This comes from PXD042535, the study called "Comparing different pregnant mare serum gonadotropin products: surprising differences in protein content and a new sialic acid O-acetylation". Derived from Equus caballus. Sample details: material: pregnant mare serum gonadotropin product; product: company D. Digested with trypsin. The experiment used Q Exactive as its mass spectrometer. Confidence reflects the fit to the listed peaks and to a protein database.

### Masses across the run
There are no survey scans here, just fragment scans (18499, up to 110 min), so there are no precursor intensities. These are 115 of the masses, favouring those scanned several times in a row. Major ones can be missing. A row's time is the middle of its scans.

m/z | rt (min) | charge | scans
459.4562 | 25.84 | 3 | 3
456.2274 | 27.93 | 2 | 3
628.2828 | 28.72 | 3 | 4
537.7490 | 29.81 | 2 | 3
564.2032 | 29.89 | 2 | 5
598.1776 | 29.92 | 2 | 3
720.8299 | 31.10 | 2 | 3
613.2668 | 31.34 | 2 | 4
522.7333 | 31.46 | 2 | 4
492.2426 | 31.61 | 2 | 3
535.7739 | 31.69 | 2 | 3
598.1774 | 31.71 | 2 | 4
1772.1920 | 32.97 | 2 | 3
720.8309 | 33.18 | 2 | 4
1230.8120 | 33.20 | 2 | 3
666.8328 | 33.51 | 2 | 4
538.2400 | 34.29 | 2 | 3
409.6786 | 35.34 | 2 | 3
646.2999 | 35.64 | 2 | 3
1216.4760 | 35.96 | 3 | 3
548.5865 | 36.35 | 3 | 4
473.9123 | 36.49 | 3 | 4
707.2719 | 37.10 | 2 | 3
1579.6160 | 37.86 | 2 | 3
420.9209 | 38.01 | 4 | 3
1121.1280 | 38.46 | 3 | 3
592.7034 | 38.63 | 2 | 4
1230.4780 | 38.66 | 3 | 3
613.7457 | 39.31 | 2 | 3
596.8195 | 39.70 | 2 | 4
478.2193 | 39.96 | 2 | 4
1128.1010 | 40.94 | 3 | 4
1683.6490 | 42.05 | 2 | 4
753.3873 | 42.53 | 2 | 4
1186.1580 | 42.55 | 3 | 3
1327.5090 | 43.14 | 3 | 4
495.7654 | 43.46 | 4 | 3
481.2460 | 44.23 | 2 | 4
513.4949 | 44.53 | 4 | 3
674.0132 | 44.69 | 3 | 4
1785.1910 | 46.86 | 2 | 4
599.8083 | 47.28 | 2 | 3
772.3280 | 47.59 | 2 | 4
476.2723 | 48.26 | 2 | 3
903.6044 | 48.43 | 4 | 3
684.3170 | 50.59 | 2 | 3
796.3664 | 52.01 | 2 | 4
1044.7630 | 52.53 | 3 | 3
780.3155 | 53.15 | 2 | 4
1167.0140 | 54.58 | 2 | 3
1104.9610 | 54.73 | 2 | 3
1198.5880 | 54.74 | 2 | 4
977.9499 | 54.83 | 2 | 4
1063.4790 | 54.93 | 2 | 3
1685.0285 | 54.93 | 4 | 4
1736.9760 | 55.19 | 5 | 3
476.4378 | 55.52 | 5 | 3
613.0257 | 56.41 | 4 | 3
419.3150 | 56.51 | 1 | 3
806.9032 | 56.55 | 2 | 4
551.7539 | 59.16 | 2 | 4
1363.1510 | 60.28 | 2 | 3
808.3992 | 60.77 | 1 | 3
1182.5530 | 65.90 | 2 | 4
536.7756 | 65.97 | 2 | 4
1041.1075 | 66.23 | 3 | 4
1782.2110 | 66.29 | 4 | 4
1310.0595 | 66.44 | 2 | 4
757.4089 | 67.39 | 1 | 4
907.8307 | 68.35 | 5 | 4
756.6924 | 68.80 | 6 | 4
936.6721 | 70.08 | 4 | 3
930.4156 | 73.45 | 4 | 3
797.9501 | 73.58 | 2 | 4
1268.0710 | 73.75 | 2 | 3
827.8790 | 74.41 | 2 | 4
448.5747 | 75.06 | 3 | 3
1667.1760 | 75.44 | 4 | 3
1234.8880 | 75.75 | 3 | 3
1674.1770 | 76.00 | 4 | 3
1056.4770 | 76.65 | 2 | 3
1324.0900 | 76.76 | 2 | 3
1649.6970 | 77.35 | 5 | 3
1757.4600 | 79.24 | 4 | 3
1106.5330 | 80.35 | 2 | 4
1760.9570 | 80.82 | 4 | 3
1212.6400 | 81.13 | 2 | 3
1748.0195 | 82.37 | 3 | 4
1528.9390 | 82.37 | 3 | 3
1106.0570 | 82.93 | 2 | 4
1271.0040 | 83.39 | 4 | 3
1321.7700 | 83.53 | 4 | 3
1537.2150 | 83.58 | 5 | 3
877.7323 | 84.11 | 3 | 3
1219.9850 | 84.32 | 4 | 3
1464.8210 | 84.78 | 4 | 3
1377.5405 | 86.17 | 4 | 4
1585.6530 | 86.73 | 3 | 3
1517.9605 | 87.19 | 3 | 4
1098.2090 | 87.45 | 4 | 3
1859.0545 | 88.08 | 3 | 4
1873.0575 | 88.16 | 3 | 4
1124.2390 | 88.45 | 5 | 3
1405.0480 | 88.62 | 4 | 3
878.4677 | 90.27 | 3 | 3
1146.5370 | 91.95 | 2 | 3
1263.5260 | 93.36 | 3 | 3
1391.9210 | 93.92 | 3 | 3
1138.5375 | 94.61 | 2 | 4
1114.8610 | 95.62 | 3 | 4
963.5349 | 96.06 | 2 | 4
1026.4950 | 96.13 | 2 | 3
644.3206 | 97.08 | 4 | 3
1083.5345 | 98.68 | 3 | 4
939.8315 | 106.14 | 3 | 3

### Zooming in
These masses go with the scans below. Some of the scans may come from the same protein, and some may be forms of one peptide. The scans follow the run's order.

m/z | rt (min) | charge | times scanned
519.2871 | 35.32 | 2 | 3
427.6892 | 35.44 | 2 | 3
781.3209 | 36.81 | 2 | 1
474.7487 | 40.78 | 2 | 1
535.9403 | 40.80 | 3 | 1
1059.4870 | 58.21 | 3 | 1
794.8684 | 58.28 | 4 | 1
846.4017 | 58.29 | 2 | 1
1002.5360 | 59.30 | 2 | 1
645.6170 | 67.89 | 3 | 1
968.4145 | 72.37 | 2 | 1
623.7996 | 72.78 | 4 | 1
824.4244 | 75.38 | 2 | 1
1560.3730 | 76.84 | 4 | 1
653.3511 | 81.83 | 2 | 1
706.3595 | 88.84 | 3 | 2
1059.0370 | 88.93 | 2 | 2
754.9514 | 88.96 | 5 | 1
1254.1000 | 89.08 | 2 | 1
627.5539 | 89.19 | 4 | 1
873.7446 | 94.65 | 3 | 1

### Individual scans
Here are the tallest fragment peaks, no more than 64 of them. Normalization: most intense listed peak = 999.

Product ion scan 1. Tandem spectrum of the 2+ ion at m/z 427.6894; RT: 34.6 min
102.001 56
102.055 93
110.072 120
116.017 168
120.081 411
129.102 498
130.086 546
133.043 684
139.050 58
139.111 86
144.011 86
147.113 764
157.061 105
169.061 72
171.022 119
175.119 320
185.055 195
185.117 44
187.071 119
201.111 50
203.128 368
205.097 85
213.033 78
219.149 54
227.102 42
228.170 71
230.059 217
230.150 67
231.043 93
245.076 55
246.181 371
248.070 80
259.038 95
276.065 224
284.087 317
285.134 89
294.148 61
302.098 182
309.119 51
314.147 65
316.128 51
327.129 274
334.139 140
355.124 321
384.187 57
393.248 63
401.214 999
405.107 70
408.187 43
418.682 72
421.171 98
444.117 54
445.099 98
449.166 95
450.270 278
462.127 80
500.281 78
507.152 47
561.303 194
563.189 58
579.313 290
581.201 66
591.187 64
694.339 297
Suggested sequence: C(cam)DEGFVK
P(correct): 0.99
Peak assignments:
102.055	imm. E
120.081	imm. F
129.102	y(1)-H2O
130.086	y(1)-NH3
133.043	a(1)
147.113	y(1)
169.061	internal EG-H2O
187.071	internal EG
205.097	internal GF
228.170	y(2)-H2O
245.076	internal DE
246.181	y(2)
248.070	a(2)
276.065	b(2)
284.087	internal DEG-H2O
302.098	internal DEG
316.128	internal EGF-H2O
334.139	internal EGF
393.248	y(3)
405.107	b(3)
418.682	prec-H2O++
444.117	b(4)-H2O
449.166	internal DEGF
450.270	y(4)
462.127	b(4)
561.303	y(5)-H2O
579.313	y(5)
591.187	b(5)-H2O
694.339	y(6)

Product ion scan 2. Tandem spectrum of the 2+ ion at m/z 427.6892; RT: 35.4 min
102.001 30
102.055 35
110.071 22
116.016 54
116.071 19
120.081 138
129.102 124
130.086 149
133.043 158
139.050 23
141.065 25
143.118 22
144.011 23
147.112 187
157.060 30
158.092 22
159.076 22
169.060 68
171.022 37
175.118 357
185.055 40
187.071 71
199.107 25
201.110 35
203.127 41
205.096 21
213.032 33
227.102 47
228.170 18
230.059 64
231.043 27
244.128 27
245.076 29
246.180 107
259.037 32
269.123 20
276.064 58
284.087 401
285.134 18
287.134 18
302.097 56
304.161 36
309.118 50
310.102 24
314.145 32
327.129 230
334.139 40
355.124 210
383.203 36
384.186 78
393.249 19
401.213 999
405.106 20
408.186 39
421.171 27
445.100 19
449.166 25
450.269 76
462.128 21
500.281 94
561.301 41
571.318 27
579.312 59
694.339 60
Same precursor as scan 1. The peaks in common include scan 1's b(3), b(4), y(1), y(2), y(3), y(4), y(5) and y(6).
Suggested sequence: C(cam)DEGFVK
P(correct): 0.99
Peak assignments:
102.055	imm. E
120.081	imm. F
129.102	y(1)-H2O
130.086	y(1)-NH3
133.043	a(1)
147.112	y(1)
228.170	y(2)-H2O
246.180	y(2)
276.064	b(2)
284.087	internal DEG-H2O
302.097	internal DEG
334.139	internal EGF
393.249	y(3)
405.106	b(3)
449.166	internal DEGF
450.269	y(4)
462.128	b(4)
561.301	y(5)-H2O
579.312	y(5)
694.339	y(6)

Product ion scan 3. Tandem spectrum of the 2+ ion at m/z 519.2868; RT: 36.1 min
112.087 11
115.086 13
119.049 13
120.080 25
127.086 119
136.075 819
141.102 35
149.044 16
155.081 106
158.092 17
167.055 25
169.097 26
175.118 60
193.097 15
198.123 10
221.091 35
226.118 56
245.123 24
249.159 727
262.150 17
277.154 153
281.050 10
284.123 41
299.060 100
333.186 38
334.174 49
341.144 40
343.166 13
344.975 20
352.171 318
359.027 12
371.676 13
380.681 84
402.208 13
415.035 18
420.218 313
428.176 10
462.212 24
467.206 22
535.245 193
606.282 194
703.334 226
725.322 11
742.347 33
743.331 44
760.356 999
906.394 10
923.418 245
Suggested sequence: IYVIEGTSR
P(correct): 0.45
Also possible: anything else 0.55
Peak assignments:
112.087	imm. R-NH3
136.075	imm. Y
158.092	y(1)-NH3
175.118	y(1)
245.123	y(2)-NH3
249.159	a(2)
262.150	y(2)
277.154	b(2)
402.208	y(4)-H2O
420.218	y(4)
Further peaks fit a co-eluting peptide: IYGPADSASR, 2+, precursor 518.75. Ions: y(3) 333.186, b(3) 334.174, y(5) 535.245, y(6) 606.282, y(7) 703.334, y(8) 760.356, y(9) 923.418

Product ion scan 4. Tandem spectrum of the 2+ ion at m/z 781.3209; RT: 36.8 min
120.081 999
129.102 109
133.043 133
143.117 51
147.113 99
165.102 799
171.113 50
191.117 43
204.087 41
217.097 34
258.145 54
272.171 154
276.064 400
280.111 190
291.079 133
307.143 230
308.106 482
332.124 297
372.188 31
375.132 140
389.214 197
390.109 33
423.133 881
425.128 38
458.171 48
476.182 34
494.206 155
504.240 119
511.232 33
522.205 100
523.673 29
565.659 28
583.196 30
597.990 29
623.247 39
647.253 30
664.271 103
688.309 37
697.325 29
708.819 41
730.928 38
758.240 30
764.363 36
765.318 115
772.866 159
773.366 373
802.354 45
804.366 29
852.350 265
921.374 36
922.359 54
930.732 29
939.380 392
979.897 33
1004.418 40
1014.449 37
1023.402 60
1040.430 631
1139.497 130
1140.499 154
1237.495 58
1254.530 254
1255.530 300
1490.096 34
Suggested sequence: FC(cam)DVTSSTC(cam)DNQK
P(correct): 0.90
Peak assignments:
120.081	imm. F
129.102	y(1)-H2O
133.043	imm. C(cam)
147.113	y(1)
258.145	y(2)-NH3
276.064	internal C(cam)D
280.111	a(2)
308.106	b(2)
372.188	y(3)-NH3
375.132	internal C(cam)DV
389.214	y(3)
390.109	internal C(cam)DN
423.133	b(3)
476.182	internal C(cam)DVT
494.206	a(4)
504.240	y(4)
522.205	b(4)
623.247	b(5)
664.271	y(5)
765.318	y(6)
852.350	y(7)
921.374	y(8)-H2O
922.359	y(8)-NH3
939.380	y(8)
1023.402	y(9)-NH3
1040.430	y(9)
1139.497	y(10)
1140.499	y(10) isotope
1237.495	y(11)-NH3
1254.530	y(11)
1255.530	y(11) isotope

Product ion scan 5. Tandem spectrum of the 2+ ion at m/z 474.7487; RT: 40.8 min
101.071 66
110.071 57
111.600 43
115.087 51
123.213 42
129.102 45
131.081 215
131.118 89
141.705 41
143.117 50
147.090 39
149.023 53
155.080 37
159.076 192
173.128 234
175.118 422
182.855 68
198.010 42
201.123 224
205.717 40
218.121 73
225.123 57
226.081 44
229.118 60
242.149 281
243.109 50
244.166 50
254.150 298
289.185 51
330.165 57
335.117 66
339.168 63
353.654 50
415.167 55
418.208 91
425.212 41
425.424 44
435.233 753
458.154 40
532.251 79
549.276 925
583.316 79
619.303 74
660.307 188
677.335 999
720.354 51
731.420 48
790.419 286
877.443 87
Suggested sequence: ASLQNPYR
P(correct): 0.99
Peak assignments:
101.071	imm. Q
131.081	a(2)
159.076	b(2)
173.128	internal SL-CO
175.118	y(1)
201.123	internal SL
242.149	internal LQ
243.109	internal QN
244.166	a(3)
254.150	b(3)-H2O
339.168	y(5)++
418.208	y(3)-NH3
435.233	y(3)
532.251	y(4)-NH3
549.276	y(4)
660.307	y(5)-NH3
677.335	y(5)
790.419	y(6)
877.443	y(7)

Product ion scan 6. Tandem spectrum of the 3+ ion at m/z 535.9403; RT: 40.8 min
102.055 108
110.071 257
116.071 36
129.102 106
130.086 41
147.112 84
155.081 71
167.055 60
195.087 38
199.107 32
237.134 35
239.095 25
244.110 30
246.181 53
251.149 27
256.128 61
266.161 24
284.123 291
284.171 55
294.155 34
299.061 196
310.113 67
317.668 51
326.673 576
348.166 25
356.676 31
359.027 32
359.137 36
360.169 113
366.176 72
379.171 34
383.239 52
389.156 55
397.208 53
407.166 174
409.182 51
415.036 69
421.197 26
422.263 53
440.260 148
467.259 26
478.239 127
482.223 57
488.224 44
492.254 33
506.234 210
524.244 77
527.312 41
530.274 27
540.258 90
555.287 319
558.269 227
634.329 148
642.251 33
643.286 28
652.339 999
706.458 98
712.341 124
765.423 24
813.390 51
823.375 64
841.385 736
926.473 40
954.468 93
Suggested sequence: KAC(cam)PTPGEIPN(deam)GHVK
P(correct): 0.99
Peak assignments:
102.055	imm. E
110.071	imm. H
129.102	y(1)-H2O
130.086	y(1)-NH3
147.112	y(1)
155.081	internal PG
195.087	internal GH
199.107	internal PT
237.134	internal HV
246.181	y(2)
256.128	internal TPG
284.123	internal PGE
294.155	internal GHV
310.113	internal N(deam)GH
326.673	y(6)++
348.166	b(7)-NH3++
356.676	b(7)++
359.137	internal C(cam)PT
360.169	b(3)
383.239	y(3)
397.208	internal PGEI
407.166	internal PN(deam)GH
409.182	internal N(deam)GHV
421.197	b(8)++
440.260	y(4)
482.223	internal PTPGE
506.234	internal PN(deam)GHV
530.274	a(5)
540.258	b(5)-H2O
555.287	y(5)
558.269	b(5)
652.339	y(6)
712.341	b(7)
765.423	y(7)
813.390	a(8)
823.375	b(8)-H2O
841.385	b(8)
926.473	a(9)
954.468	b(9)

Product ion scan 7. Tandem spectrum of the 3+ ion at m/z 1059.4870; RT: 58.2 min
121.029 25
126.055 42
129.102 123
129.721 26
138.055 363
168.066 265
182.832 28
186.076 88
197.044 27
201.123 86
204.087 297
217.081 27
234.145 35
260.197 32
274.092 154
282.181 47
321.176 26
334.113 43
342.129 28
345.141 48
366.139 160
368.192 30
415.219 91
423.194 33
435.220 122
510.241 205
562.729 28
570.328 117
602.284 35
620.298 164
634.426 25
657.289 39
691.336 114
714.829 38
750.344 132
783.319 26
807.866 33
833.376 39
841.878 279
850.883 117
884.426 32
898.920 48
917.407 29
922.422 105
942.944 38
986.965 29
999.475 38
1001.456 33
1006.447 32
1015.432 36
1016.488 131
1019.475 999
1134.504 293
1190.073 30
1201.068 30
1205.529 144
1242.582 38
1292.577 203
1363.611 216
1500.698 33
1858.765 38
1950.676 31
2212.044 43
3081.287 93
Suggested sequence: LSVDTQEKDPEDAAGGSIASADPGSSAGQGGSSK
P(correct): 0.99
Peak assignments:
129.102	y(1)-H2O
201.123	b(2)
217.081	internal DT
234.145	y(2)
282.181	b(3)-H2O
321.176	y(3)
342.129	internal DPE
345.141	internal DTQ
415.219	b(4)
435.220	y(5)
510.241	y(12)++
602.284	y(7)-H2O
620.298	y(7)
691.336	y(8)
714.829	b(13)++
750.344	b(14)++
841.878	b(17)-H2O++
850.883	b(17)++
898.920	b(18)-NH3++
922.422	y(11)
942.944	b(19)++
1001.456	y(12)-H2O
1016.488	b(9)
1019.475	y(12)
1134.504	y(13)
1205.529	y(14)
1242.582	b(11)
1292.577	y(15)
1363.611	y(16)

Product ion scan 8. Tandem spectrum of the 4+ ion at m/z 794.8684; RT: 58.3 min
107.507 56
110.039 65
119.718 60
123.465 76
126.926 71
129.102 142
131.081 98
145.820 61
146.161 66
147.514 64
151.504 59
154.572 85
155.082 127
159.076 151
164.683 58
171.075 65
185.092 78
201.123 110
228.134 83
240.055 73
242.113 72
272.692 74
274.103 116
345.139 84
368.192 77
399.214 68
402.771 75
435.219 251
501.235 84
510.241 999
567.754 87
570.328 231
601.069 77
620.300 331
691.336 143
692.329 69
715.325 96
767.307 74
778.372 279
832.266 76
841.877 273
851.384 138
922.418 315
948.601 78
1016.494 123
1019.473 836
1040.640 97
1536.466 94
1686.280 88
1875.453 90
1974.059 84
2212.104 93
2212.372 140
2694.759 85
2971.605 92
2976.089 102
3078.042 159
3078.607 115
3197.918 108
The same neutral mass as scan 7, in a different charge state and at about the same time. Recurring here: that scan's b(2), b(9), y(5), y(7), y(8), y(11), y(12) and y(12)++.
Suggested sequence: LSVDTQEKDPEDAAGGSIASADPGSSAGQGGSSK
P(correct): 0.90
Peak assignments:
129.102	y(1)-H2O
131.081	internal AS-CO
155.082	internal PG
159.076	internal AS
201.123	b(2)
242.113	internal PGS
274.103	internal SAD
345.139	internal DTQ
435.219	y(5)
501.235	y(12)-H2O++
510.241	y(12)++
567.754	y(13)++
620.300	y(7)
691.336	y(8)
778.372	y(9)
841.877	b(17)-H2O++
922.418	y(11)
1016.494	b(9)
1019.473	y(12)

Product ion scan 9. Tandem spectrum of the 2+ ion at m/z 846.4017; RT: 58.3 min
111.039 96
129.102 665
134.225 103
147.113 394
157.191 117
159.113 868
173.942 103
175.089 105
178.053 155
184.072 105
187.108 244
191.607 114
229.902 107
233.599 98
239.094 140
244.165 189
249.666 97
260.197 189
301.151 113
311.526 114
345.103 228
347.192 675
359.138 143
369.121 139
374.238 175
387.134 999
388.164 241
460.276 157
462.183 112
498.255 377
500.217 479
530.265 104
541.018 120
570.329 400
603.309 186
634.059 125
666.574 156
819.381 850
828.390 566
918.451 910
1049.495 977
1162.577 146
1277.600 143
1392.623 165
Suggested sequence: SVNNDIMVTDNDGAVK
P(correct): 0.99
Peak assignments:
129.102	y(1)-H2O
147.113	y(1)
159.113	a(2)
187.108	b(2)
301.151	b(3)
345.103	internal DND
374.238	y(4)
603.309	y(6)
819.381	y(8)
918.451	y(9)
1049.495	y(10)
1162.577	y(11)
1277.600	y(12)

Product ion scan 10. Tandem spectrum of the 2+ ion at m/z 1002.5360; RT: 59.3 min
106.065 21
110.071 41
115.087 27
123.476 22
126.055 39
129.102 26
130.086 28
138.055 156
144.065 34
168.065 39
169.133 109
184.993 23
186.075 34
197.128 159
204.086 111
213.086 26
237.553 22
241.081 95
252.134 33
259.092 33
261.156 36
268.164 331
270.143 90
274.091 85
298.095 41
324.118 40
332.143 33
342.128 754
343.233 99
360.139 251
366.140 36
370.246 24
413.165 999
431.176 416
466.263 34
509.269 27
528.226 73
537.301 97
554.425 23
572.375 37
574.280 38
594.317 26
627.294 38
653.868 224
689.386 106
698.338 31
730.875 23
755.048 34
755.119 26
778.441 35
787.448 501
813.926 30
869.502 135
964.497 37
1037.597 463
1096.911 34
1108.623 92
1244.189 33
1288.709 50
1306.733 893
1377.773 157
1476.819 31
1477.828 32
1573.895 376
Suggested sequence: (ac)-SETAPVAPTAPAPAEKTPVK
P(correct): 0.99
Peak assignments:
129.102	y(1)-H2O
130.086	y(1)-NH3
169.133	internal PV-CO
197.128	internal PV
241.081	b(2)-H2O
252.134	internal TAP-H2O
259.092	b(2)
268.164	internal APV
270.143	internal TAP
332.143	a(3)
342.128	b(3)-H2O
343.233	y(3)
360.139	b(3)
413.165	b(4)-H2O
431.176	b(4)
466.263	internal PVAPT
528.226	b(5)
537.301	internal PVAPTA
572.375	y(5)
627.294	b(6)
653.868	y(13)++
689.386	y(14)++
698.338	b(7)
778.441	y(16)-H2O++
787.448	y(16)++
869.502	y(8)
1037.597	y(10)
1108.623	y(11)
1288.709	y(13)-H2O
1306.733	y(13)
1377.773	y(14)
1476.819	y(15)
1477.828	y(15) isotope
1573.895	y(16)

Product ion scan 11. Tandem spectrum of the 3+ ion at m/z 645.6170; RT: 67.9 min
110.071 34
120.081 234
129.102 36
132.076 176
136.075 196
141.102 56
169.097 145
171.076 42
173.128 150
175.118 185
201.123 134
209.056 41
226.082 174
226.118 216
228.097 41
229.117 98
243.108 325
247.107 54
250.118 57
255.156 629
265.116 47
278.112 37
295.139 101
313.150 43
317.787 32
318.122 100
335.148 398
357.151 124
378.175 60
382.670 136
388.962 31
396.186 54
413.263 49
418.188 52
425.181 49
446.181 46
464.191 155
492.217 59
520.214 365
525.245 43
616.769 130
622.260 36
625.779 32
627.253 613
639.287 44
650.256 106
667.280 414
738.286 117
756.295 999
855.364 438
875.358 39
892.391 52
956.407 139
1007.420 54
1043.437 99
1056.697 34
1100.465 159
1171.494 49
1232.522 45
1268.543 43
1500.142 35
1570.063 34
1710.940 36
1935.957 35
Suggested sequence: NQNYFPAGSTVEYEC(cam)R
P(correct): 0.99
Peak assignments:
120.081	imm. F
136.075	imm. Y
141.102	internal PA-CO
169.097	internal PA
173.128	internal TV-CO
175.118	y(1)
201.123	internal TV
226.082	b(2)-NH3
226.118	internal PAG
229.117	internal VE
243.108	b(2)
250.118	internal NY-CO
278.112	internal NY
313.150	internal PAGS
318.122	y(2)-NH3
335.148	y(2)
357.151	b(3)
425.181	internal NYF
446.181	y(3)-H2O
464.191	y(3)
492.217	a(4)
520.214	b(4)
625.779	y(11)-H2O++
627.253	y(4)
639.287	a(5)
650.256	b(5)-NH3
667.280	b(5)
738.286	y(5)-H2O
756.295	y(5)
855.364	y(6)
875.358	b(8)-NH3
892.391	b(8)
956.407	y(7)
1043.437	y(8)
1100.465	y(9)
1171.494	y(10)
1268.543	y(11)

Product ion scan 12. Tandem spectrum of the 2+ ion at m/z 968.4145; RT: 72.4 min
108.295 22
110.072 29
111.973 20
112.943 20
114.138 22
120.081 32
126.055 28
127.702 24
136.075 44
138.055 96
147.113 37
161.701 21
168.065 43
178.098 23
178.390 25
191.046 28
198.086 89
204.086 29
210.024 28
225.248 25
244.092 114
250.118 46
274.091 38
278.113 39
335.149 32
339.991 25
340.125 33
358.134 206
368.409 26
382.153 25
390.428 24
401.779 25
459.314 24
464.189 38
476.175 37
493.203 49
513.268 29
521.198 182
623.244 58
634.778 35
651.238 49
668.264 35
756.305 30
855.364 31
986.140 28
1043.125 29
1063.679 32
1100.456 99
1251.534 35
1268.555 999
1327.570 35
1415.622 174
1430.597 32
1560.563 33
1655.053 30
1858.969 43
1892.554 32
Relative to scan 11, the neutral mass is about 0.99 Da heavier. Recurring here: scan 11's y(2), y(3), y(6), y(9) and y(11). Moved by the same mass: scan 11's b(2) to 244.092, b(3) to 358.134, b(4) to 521.198, b(5) to 668.264.
Suggested sequence: N(deam)QNYFPAGSTVEYEC(cam)R
P(correct): 0.60
Also possible: NQ(deam)NYFPAGSTVEYEC(cam)R 0.35
These differ only in where the modification sits.
Peak assignments for the first candidate:
120.081	imm. F
136.075	imm. Y
244.092	b(2)
250.118	internal NY-CO
278.113	internal NY
335.149	y(2)
340.125	b(3)-H2O
358.134	b(3)
464.189	y(3)
493.203	a(4)
513.268	internal PAGSTV
521.198	b(4)
634.778	y(11)++
651.238	b(5)-NH3
668.264	b(5)
855.364	y(6)
1100.456	y(9)
1251.534	y(11)-NH3
1268.555	y(11)
1415.622	y(12)

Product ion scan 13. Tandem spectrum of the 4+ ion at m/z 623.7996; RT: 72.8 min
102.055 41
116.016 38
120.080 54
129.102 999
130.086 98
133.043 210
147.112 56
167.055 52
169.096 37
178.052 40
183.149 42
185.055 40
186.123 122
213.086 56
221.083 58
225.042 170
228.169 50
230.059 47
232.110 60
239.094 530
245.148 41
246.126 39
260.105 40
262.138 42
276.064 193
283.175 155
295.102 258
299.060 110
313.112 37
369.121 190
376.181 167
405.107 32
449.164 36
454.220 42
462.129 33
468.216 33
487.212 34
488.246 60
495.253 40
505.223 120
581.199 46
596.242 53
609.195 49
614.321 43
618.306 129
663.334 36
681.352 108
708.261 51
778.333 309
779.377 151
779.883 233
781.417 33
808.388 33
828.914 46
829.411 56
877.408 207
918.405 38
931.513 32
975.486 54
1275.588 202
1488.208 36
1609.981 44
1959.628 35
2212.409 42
Against scan 1, the neutral mass is about 1637.81 Da heavier. The peaks in common include that scan's b(2), b(3), b(4) and y(1).
Suggested sequence: C(cam)DEGFVKVPGKPDSVVC(cam)LENDK
P(correct): 0.99
Peak assignments:
102.055	imm. E
120.080	imm. F
129.102	y(1)-H2O
130.086	y(1)-NH3
133.043	a(1)
147.112	y(1)
262.138	y(2)
276.064	b(2)
283.175	internal PGK
376.181	y(3)
405.107	b(3)
449.164	internal DEGF
462.129	b(4)
468.216	b(8)++
487.212	y(4)-H2O
495.253	internal PGKPD
505.223	y(4)
581.199	a(5)
609.195	b(5)
618.306	y(5)
708.261	b(6)
778.333	y(6)
779.377	y(14)++
779.883	y(14)++ isotope
808.388	b(15)++
828.914	y(15)++
829.411	y(15)++ isotope
877.408	y(7)
918.405	b(8)-NH3
1275.588	y(11)

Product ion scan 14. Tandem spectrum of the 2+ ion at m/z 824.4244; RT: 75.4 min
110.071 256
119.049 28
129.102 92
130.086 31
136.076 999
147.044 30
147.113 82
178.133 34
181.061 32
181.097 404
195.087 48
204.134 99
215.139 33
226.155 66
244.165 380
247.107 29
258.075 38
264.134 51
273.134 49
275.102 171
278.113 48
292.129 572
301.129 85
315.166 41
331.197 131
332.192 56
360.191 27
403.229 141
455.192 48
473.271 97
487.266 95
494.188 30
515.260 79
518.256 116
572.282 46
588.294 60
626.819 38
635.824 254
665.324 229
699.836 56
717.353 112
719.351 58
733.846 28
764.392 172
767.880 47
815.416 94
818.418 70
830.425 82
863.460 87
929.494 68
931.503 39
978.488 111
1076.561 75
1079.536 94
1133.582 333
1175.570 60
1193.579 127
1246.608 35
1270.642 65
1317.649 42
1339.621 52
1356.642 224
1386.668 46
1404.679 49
Suggested sequence: LTYHGFVLEDAASPK
P(correct): 0.99
Peak assignments:
110.071	imm. H
129.102	y(1)-H2O
130.086	y(1)-NH3
136.076	imm. Y
147.113	y(1)
195.087	internal HG
215.139	b(2)
226.155	y(2)-H2O
244.165	y(2)
273.134	internal YH-CO
301.129	internal YH
331.197	y(3)
360.191	b(3)-H2O
473.271	y(5)
487.266	a(4)
515.260	b(4)
572.282	b(5)
588.294	y(6)
626.819	y(12)-H2O++
635.824	y(12)++
719.351	b(6)
767.880	y(14)++
815.416	prec-H2O++
818.418	b(7)
830.425	y(8)
929.494	y(9)
931.503	b(8)
1076.561	y(10)
1133.582	y(11)
1175.570	b(10)
1246.608	b(11)
1270.642	y(12)
1317.649	b(12)
1386.668	b(13)-H2O
1404.679	b(13)
Further peaks fit a co-eluting peptide: YQYNTDVVFDAQGK, 2+, precursor 824.39. Ions: y(2) 204.134, b(2) 292.129, y(3) 332.192, y(4) 403.229, b(3) 455.192, y(5) 518.256, y(6) 665.324, y(7) 764.392, y(8) 863.460, y(9) 978.488, y(10) 1079.536, y(11) 1193.579, y(12) 1356.642

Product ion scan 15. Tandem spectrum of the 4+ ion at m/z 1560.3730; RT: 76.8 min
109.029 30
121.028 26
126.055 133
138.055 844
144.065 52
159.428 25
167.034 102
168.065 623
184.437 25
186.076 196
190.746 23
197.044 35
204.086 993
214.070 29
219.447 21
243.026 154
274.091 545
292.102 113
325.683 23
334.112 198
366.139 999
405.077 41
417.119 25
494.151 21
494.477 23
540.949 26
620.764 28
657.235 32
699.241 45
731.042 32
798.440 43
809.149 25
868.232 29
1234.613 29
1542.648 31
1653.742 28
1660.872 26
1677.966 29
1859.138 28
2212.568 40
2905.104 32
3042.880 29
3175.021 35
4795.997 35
Suggested sequence: unidentified

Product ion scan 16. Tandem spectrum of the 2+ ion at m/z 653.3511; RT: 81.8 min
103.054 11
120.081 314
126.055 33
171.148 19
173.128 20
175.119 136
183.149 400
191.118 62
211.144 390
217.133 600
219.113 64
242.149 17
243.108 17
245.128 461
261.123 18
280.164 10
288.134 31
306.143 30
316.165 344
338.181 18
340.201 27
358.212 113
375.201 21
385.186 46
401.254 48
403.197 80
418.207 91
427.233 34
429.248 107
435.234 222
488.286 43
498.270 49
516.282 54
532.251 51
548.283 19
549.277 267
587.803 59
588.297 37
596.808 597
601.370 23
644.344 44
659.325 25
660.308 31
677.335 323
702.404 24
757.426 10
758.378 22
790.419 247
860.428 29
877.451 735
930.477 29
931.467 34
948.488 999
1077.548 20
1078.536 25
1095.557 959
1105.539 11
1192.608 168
Relative to scan 5, the neutral mass is about 357.20 Da heavier. Recurring here: scan 5's y(1), y(3), y(4), y(5), y(6) and y(7). Moved by the same mass: that scan's b(2) to 516.282 (b(5) here).
Suggested sequence: LPFASLQNPYR
P(correct): 0.99
Peak assignments:
120.081	imm. F
175.119	y(1)
183.149	a(2)
191.118	internal FA-CO
211.144	b(2)
217.133	internal PF-CO
219.113	internal FA
242.149	internal LQ
243.108	internal QN
245.128	internal PF
261.123	internal PY
288.134	internal FAS-H2O
306.143	internal FAS
316.165	internal PFA
338.181	y(2)
340.201	b(3)-H2O
358.212	b(3)
401.254	a(4)
403.197	internal PFAS
418.207	y(3)-NH3
429.248	b(4)
435.234	y(3)
488.286	a(5)
498.270	b(5)-H2O
516.282	b(5)
532.251	y(4)-NH3
548.283	y(9)++
549.277	y(4)
587.803	y(10)-H2O++
588.297	y(10)-NH3++
596.808	y(10)++
644.344	prec-H2O++
660.308	y(5)-NH3
677.335	y(5)
757.426	b(7)
790.419	y(6)
860.428	y(7)-NH3
877.451	y(7)
930.477	y(8)-H2O
931.467	y(8)-NH3
948.488	y(8)
1077.548	y(9)-H2O
1078.536	y(9)-NH3
1095.557	y(9)
1192.608	y(10)

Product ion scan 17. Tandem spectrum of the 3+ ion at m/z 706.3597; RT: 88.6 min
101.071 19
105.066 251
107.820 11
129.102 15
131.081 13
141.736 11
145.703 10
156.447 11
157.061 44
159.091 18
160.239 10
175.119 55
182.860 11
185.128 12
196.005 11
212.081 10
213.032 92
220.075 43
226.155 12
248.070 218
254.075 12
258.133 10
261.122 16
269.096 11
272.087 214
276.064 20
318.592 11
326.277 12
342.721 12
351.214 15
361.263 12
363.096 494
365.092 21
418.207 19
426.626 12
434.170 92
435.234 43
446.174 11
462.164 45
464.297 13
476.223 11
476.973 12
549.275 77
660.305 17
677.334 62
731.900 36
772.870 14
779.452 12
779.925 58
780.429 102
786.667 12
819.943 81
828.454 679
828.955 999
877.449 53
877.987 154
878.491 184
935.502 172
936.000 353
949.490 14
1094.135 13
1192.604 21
Relative to scan 16, this peptide measures about 811.37 Da heavier. Shared peaks include that scan's y(1), y(3), y(4), y(5), y(7) and y(10).
Suggested sequence: SC(cam)DVPPRLPFASLQNPYR
P(correct): 0.99
Peak assignments:
101.071	imm. Q
175.119	y(1)
220.075	a(2)
248.070	b(2)
261.122	internal PY
276.064	internal C(cam)D
351.214	internal PPR
363.096	b(3)
418.207	y(3)-NH3
434.170	a(4)
435.234	y(3)
462.164	b(4)
464.297	internal PPRL
549.275	y(4)
660.305	y(5)-NH3
677.334	y(5)
779.925	y(13)++
780.429	y(13)++ isotope
819.943	y(14)-NH3++
828.454	y(14)++
828.955	y(14)++ isotope
877.449	y(7)
877.987	y(15)++
878.491	y(15)++ isotope
935.502	y(16)++
936.000	y(16)++ isotope
1192.604	y(10)

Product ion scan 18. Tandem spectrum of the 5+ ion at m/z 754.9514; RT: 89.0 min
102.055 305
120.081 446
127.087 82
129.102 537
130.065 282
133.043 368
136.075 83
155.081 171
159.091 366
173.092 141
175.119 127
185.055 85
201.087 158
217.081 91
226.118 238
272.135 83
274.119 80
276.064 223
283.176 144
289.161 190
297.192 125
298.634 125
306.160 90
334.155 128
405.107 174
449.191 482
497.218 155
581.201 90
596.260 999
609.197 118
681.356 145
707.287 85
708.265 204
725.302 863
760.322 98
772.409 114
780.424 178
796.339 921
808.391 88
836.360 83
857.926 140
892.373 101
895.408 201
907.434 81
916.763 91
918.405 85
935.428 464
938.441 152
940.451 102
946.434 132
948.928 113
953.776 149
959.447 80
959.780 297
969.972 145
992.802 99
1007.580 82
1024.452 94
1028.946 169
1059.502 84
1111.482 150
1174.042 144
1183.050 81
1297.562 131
Against scan 13, the neutral mass is about 1278.55 Da heavier. Shared peaks include that scan's b(2), b(3), b(5), b(6) and b(15)++.
Suggested sequence: C(cam)DEGFVKVPGKPDSVVC(cam)LENDKWSEVAEFC(cam)NR
P(correct): 0.99
Peak assignments:
102.055	imm. E
120.081	imm. F
127.087	internal PG-CO
133.043	a(1)
155.081	internal PG
159.091	imm. W
173.092	internal AE-CO
175.119	y(1)
201.087	internal AE
217.081	internal SE
272.135	y(2)-NH3
274.119	internal C(cam)L
276.064	b(2)
283.176	internal PGK
289.161	y(2)
298.634	y(4)++
405.107	b(3)
449.191	y(3)
581.201	a(5)
596.260	y(4)
609.197	b(5)
707.287	y(5)-H2O
708.265	b(6)
725.302	y(5)
796.339	y(6)
808.391	b(15)++
836.360	b(7)
857.926	b(16)++
895.408	y(7)
907.434	a(8)
918.405	b(8)-NH3
935.428	b(8)
948.928	y(15)++
959.447	b(25)+++
1024.452	y(8)
1028.946	y(16)++
1111.482	y(9)
1297.562	y(10)

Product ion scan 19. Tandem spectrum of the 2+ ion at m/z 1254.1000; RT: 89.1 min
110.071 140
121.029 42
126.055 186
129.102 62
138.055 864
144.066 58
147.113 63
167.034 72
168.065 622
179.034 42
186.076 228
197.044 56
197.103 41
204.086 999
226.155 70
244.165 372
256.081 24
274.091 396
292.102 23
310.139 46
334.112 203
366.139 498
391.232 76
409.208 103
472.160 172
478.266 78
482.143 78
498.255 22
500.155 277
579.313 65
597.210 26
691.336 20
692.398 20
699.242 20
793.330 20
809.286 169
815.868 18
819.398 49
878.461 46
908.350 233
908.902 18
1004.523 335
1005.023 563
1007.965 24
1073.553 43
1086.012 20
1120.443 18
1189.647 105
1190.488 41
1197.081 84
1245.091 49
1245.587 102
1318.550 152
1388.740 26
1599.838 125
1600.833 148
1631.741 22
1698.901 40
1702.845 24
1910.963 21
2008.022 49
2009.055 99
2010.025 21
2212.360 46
Suggested sequence: DC(cam)SHPPDVPNAQPTLGELTSFPK
P(correct): 0.99
Peak assignments:
110.071	imm. H
129.102	y(1)-H2O
147.113	y(1)
226.155	y(2)-H2O
244.165	y(2)
310.139	internal PPD
391.232	y(3)
409.208	internal PPDV
472.160	a(4)
478.266	y(4)
482.143	b(4)-H2O
498.255	internal PTLGE
500.155	b(4)
579.313	y(5)
597.210	b(5)
692.398	y(6)
809.286	b(7)
878.461	y(8)
908.350	b(8)
1004.523	y(19)++
1005.023	y(19)++ isotope
1189.647	y(11)
1190.488	b(11)
1245.091	prec-H2O++
1245.587	prec-NH3++
1318.550	b(12)
1388.740	y(13)
1599.838	y(15)
1600.833	y(15) isotope
1698.901	y(16)
2008.022	y(19)

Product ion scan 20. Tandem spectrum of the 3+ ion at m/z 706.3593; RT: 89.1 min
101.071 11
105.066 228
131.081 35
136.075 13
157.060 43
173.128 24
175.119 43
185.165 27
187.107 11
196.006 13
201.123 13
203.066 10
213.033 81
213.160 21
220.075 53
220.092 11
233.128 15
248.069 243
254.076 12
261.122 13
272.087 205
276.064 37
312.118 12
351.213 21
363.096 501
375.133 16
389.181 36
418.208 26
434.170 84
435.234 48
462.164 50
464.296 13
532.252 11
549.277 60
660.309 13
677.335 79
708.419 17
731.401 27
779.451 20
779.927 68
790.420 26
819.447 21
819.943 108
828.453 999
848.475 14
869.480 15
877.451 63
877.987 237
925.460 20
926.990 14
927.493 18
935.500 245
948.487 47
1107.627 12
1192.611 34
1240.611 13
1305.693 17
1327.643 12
The same precursor as scan 17. The peaks in common include that scan's y(4), y(5), y(7), y(10), y(13)++, y(14)++, y(15)++ and y(16)++.
Suggested sequence: SC(cam)DVPPRLPFASLQNPYR
P(correct): 0.99
Peak assignments:
101.071	imm. Q
136.075	imm. Y
173.128	internal SL-CO
175.119	y(1)
201.123	internal SL
220.075	a(2)
233.128	internal PY-CO
248.069	b(2)
261.122	internal PY
276.064	internal C(cam)D
351.213	internal PPR
363.096	b(3)
375.133	internal C(cam)DV
418.208	y(3)-NH3
434.170	a(4)
435.234	y(3)
462.164	b(4)
464.296	internal PPRL
532.252	y(4)-NH3
549.277	y(4)
660.309	y(5)-NH3
677.335	y(5)
708.419	internal PPRLPF
731.401	y(12)++
779.927	y(13)++
790.420	y(6)
819.447	y(14)-H2O++
819.943	y(14)-NH3++
828.453	y(14)++
869.480	y(15)-NH3++
877.451	y(7)
877.987	y(15)++
925.460	b(8)
926.990	y(16)-NH3++
927.493	y(16)-NH3++ isotope
935.500	y(16)++
948.487	y(8)
1192.611	y(10)
1240.611	b(11)
1305.693	y(11)
1327.643	b(12)

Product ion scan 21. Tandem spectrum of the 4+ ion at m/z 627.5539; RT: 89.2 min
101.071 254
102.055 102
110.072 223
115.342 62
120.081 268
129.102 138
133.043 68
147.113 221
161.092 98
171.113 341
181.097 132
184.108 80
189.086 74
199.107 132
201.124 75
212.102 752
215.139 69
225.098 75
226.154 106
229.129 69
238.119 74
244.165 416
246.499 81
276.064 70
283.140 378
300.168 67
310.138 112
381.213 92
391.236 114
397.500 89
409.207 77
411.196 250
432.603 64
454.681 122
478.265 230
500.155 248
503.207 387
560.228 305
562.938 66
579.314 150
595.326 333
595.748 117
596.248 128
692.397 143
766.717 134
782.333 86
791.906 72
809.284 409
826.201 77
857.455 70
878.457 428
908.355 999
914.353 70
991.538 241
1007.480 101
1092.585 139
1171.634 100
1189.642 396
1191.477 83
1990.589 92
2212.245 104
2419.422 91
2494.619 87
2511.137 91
The same neutral mass as scan 19, at another charge and at about the same time. Recurring here: that scan's y(1), y(2), y(3), y(4), y(5), y(6), y(8) and y(11).
Suggested sequence: DC(cam)SHPPDVPNAQPTLGELTSFPK
P(correct): 0.99
Peak assignments:
101.071	imm. Q
102.055	imm. E
110.072	imm. H
120.081	imm. F
129.102	y(1)-H2O
133.043	imm. C(cam)
147.113	y(1)
161.092	internal TS-CO
171.113	internal LG
181.097	internal PT-H2O
184.108	internal PN-CO
189.086	internal TS
199.107	internal PT
212.102	internal PN
215.139	internal TL
225.098	internal SH
226.154	y(2)-H2O
244.165	y(2)
276.064	b(2)
283.140	internal PNA
310.138	internal PPD
391.236	y(3)
409.207	internal PPDV
411.196	internal PNAQ
454.681	b(8)++
478.265	y(4)
500.155	b(4)
503.207	b(9)++
560.228	b(10)++
579.314	y(5)
595.326	y(11)++
595.748	b(11)++
596.248	b(11)++ isotope
692.397	y(6)
791.906	y(15)-NH3++
809.284	b(7)
878.457	y(8)
908.355	b(8)
991.538	y(9)
1092.585	y(10)
1171.634	y(11)-H2O
1189.642	y(11)

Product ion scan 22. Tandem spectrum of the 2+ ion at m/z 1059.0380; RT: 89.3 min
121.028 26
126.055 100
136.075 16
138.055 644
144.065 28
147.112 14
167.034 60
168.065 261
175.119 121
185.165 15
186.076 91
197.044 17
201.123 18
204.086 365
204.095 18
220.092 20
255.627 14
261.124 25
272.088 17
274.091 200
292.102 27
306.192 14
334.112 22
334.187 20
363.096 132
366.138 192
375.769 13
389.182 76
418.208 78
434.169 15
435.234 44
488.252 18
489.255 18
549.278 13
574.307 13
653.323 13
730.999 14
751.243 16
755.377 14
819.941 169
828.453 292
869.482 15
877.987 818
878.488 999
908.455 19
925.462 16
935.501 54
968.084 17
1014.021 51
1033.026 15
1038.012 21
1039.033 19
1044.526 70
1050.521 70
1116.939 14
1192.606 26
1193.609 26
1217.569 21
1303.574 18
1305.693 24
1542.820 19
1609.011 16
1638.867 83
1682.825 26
The same neutral mass as scan 17, at another charge. The peaks in common include that scan's b(3), y(1), y(3), y(4), y(10), y(14)++, y(15)++ and y(16)++.
Suggested sequence: SC(cam)DVPPRLPFASLQNPYR
P(correct): 0.90
Peak assignments:
136.075	imm. Y
175.119	y(1)
363.096	b(3)
418.208	y(3)-NH3
435.234	y(3)
549.278	y(4)
819.941	y(14)-NH3++
828.453	y(14)++
869.482	y(15)-NH3++
877.987	y(15)++
878.488	y(15)++ isotope
925.462	b(8)
935.501	y(16)++
1050.521	prec-NH3++
1192.606	y(10)
1193.609	y(10) isotope
1305.693	y(11)
1638.867	y(14)-NH3
1682.825	b(15)

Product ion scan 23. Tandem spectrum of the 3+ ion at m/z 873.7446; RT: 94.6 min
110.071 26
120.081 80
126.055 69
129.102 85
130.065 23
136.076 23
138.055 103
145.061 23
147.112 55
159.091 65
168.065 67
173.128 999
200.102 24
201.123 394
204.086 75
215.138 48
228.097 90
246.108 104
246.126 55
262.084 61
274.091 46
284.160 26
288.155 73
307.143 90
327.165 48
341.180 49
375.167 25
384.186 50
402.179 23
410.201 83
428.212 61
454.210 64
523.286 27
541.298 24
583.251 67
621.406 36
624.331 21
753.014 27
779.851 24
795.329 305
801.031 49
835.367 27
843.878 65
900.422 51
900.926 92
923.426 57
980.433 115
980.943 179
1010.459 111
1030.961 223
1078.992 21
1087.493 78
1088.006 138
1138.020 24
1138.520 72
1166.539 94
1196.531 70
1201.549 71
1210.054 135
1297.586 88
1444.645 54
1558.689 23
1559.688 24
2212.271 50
Suggested sequence: SLSGTLTC(cam)LQNFTWSKPDEFC(cam)K
P(correct): 0.99
Peak assignments:
120.081	imm. F
129.102	y(1)-H2O
145.061	internal SG
147.112	y(1)
159.091	imm. W
173.128	a(2)
201.123	b(2)
215.138	internal TL
228.097	internal SGT-H2O
246.108	internal SGT
262.084	internal TC(cam)
288.155	b(3)
307.143	y(2)
327.165	b(4)-H2O
341.180	internal KPD
375.167	internal LTC(cam)
402.179	internal C(cam)LQ
428.212	b(5)-H2O
454.210	y(3)
541.298	b(6)-H2O
583.251	y(4)
779.851	y(12)++
795.329	y(6)
835.367	y(13)-NH3++
843.878	y(13)++
900.422	y(14)++
900.926	y(14)++ isotope
923.426	y(7)
980.433	y(15)++
980.943	y(15)++ isotope
1010.459	y(8)
1030.961	y(16)++
1078.992	y(17)-NH3++
1087.493	y(17)++
1138.020	y(18)++
1166.539	y(19)++
1196.531	y(9)
1201.549	y(20)-NH3++
1210.054	y(20)++
1297.586	y(10)
1444.645	y(11)
1558.689	y(12)
1559.688	y(12) isotope

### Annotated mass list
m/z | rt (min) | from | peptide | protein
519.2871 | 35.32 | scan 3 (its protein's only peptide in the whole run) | IYVIEGTSR (only a guess) | ITGAL, if the peptide is right (rests on one peptide)
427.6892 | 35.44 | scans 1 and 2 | C(cam)DEGFVK | Sushi domain-containing protein (A0A3Q2HSL5)
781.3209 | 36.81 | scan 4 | FC(cam)DVTSSTC(cam)DNQK | TGFBR2
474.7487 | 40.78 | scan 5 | ASLQNPYR | Sushi domain-containing protein (A0A3Q2HSL5)
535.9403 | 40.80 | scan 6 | KAC(cam)PTPGEIPN(deam)GHVK | Sushi domain-containing protein (A0A3Q2HSL5)
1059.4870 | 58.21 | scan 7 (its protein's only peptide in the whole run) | LSVDTQEKDPEDAAGGSIASADPGSSAGQGGSSK | PIGR (rests on one peptide)
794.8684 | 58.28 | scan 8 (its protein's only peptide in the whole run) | LSVDTQEKDPEDAAGGSIASADPGSSAGQGGSSK | PIGR (rests on one peptide)
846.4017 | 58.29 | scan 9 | SVNNDIMVTDNDGAVK | TGFBR2
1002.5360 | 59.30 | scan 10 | (ac)-SETAPVAPTAPAPAEKTPVK | a variant or close relative of H1-2
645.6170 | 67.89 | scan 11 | NQNYFPAGSTVEYEC(cam)R | Sushi domain-containing protein (A0A3Q2HSL5)
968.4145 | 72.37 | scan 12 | N(deam)QNYFPAGSTVEYEC(cam)R (site uncertain) | Sushi domain-containing protein (A0A3Q2HSL5)
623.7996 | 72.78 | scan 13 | C(cam)DEGFVKVPGKPDSVVC(cam)LENDK | Sushi domain-containing protein (A0A3Q2HSL5)
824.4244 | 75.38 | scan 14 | LTYHGFVLEDAASPK | TGFBR2
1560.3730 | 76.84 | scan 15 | no label | -
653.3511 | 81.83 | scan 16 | LPFASLQNPYR | Sushi domain-containing protein (A0A3Q2HSL5)
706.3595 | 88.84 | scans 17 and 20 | SC(cam)DVPPRLPFASLQNPYR | Sushi domain-containing protein (A0A3Q2HSL5)
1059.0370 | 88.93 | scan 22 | SC(cam)DVPPRLPFASLQNPYR | Sushi domain-containing protein (A0A3Q2HSL5)
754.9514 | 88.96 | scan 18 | C(cam)DEGFVKVPGKPDSVVC(cam)LENDKWSEVAEFC(cam)NR | Sushi domain-containing protein (A0A3Q2HSL5)
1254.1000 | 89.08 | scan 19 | DC(cam)SHPPDVPNAQPTLGELTSFPK | Sushi domain-containing protein (A0A3Q2HSL5)
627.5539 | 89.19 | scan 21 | DC(cam)SHPPDVPNAQPTLGELTSFPK | Sushi domain-containing protein (A0A3Q2HSL5)
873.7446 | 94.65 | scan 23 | SLSGTLTC(cam)LQNFTWSKPDEFC(cam)K | Sushi domain-containing protein (A0A3Q2HSL5)

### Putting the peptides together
- Scans 1, 2, 5, 6, 11, 12, 13, 16, 17, 18, 19, 20, 21, 22 and 23: 10 peptides of Sushi domain-containing protein (A0A3Q2HSL5). These scans cover residues 43-65, 73-138, 146-167 and 169-183 of its 461 residues.
- Scans 4, 9 and 14: 3 peptides of Serine/threonine-protein kinase receptor (TGFBR2, A0A3Q2HKT1). These scans cover residues 31-46, 106-120 and 173-185 of its 687 residues.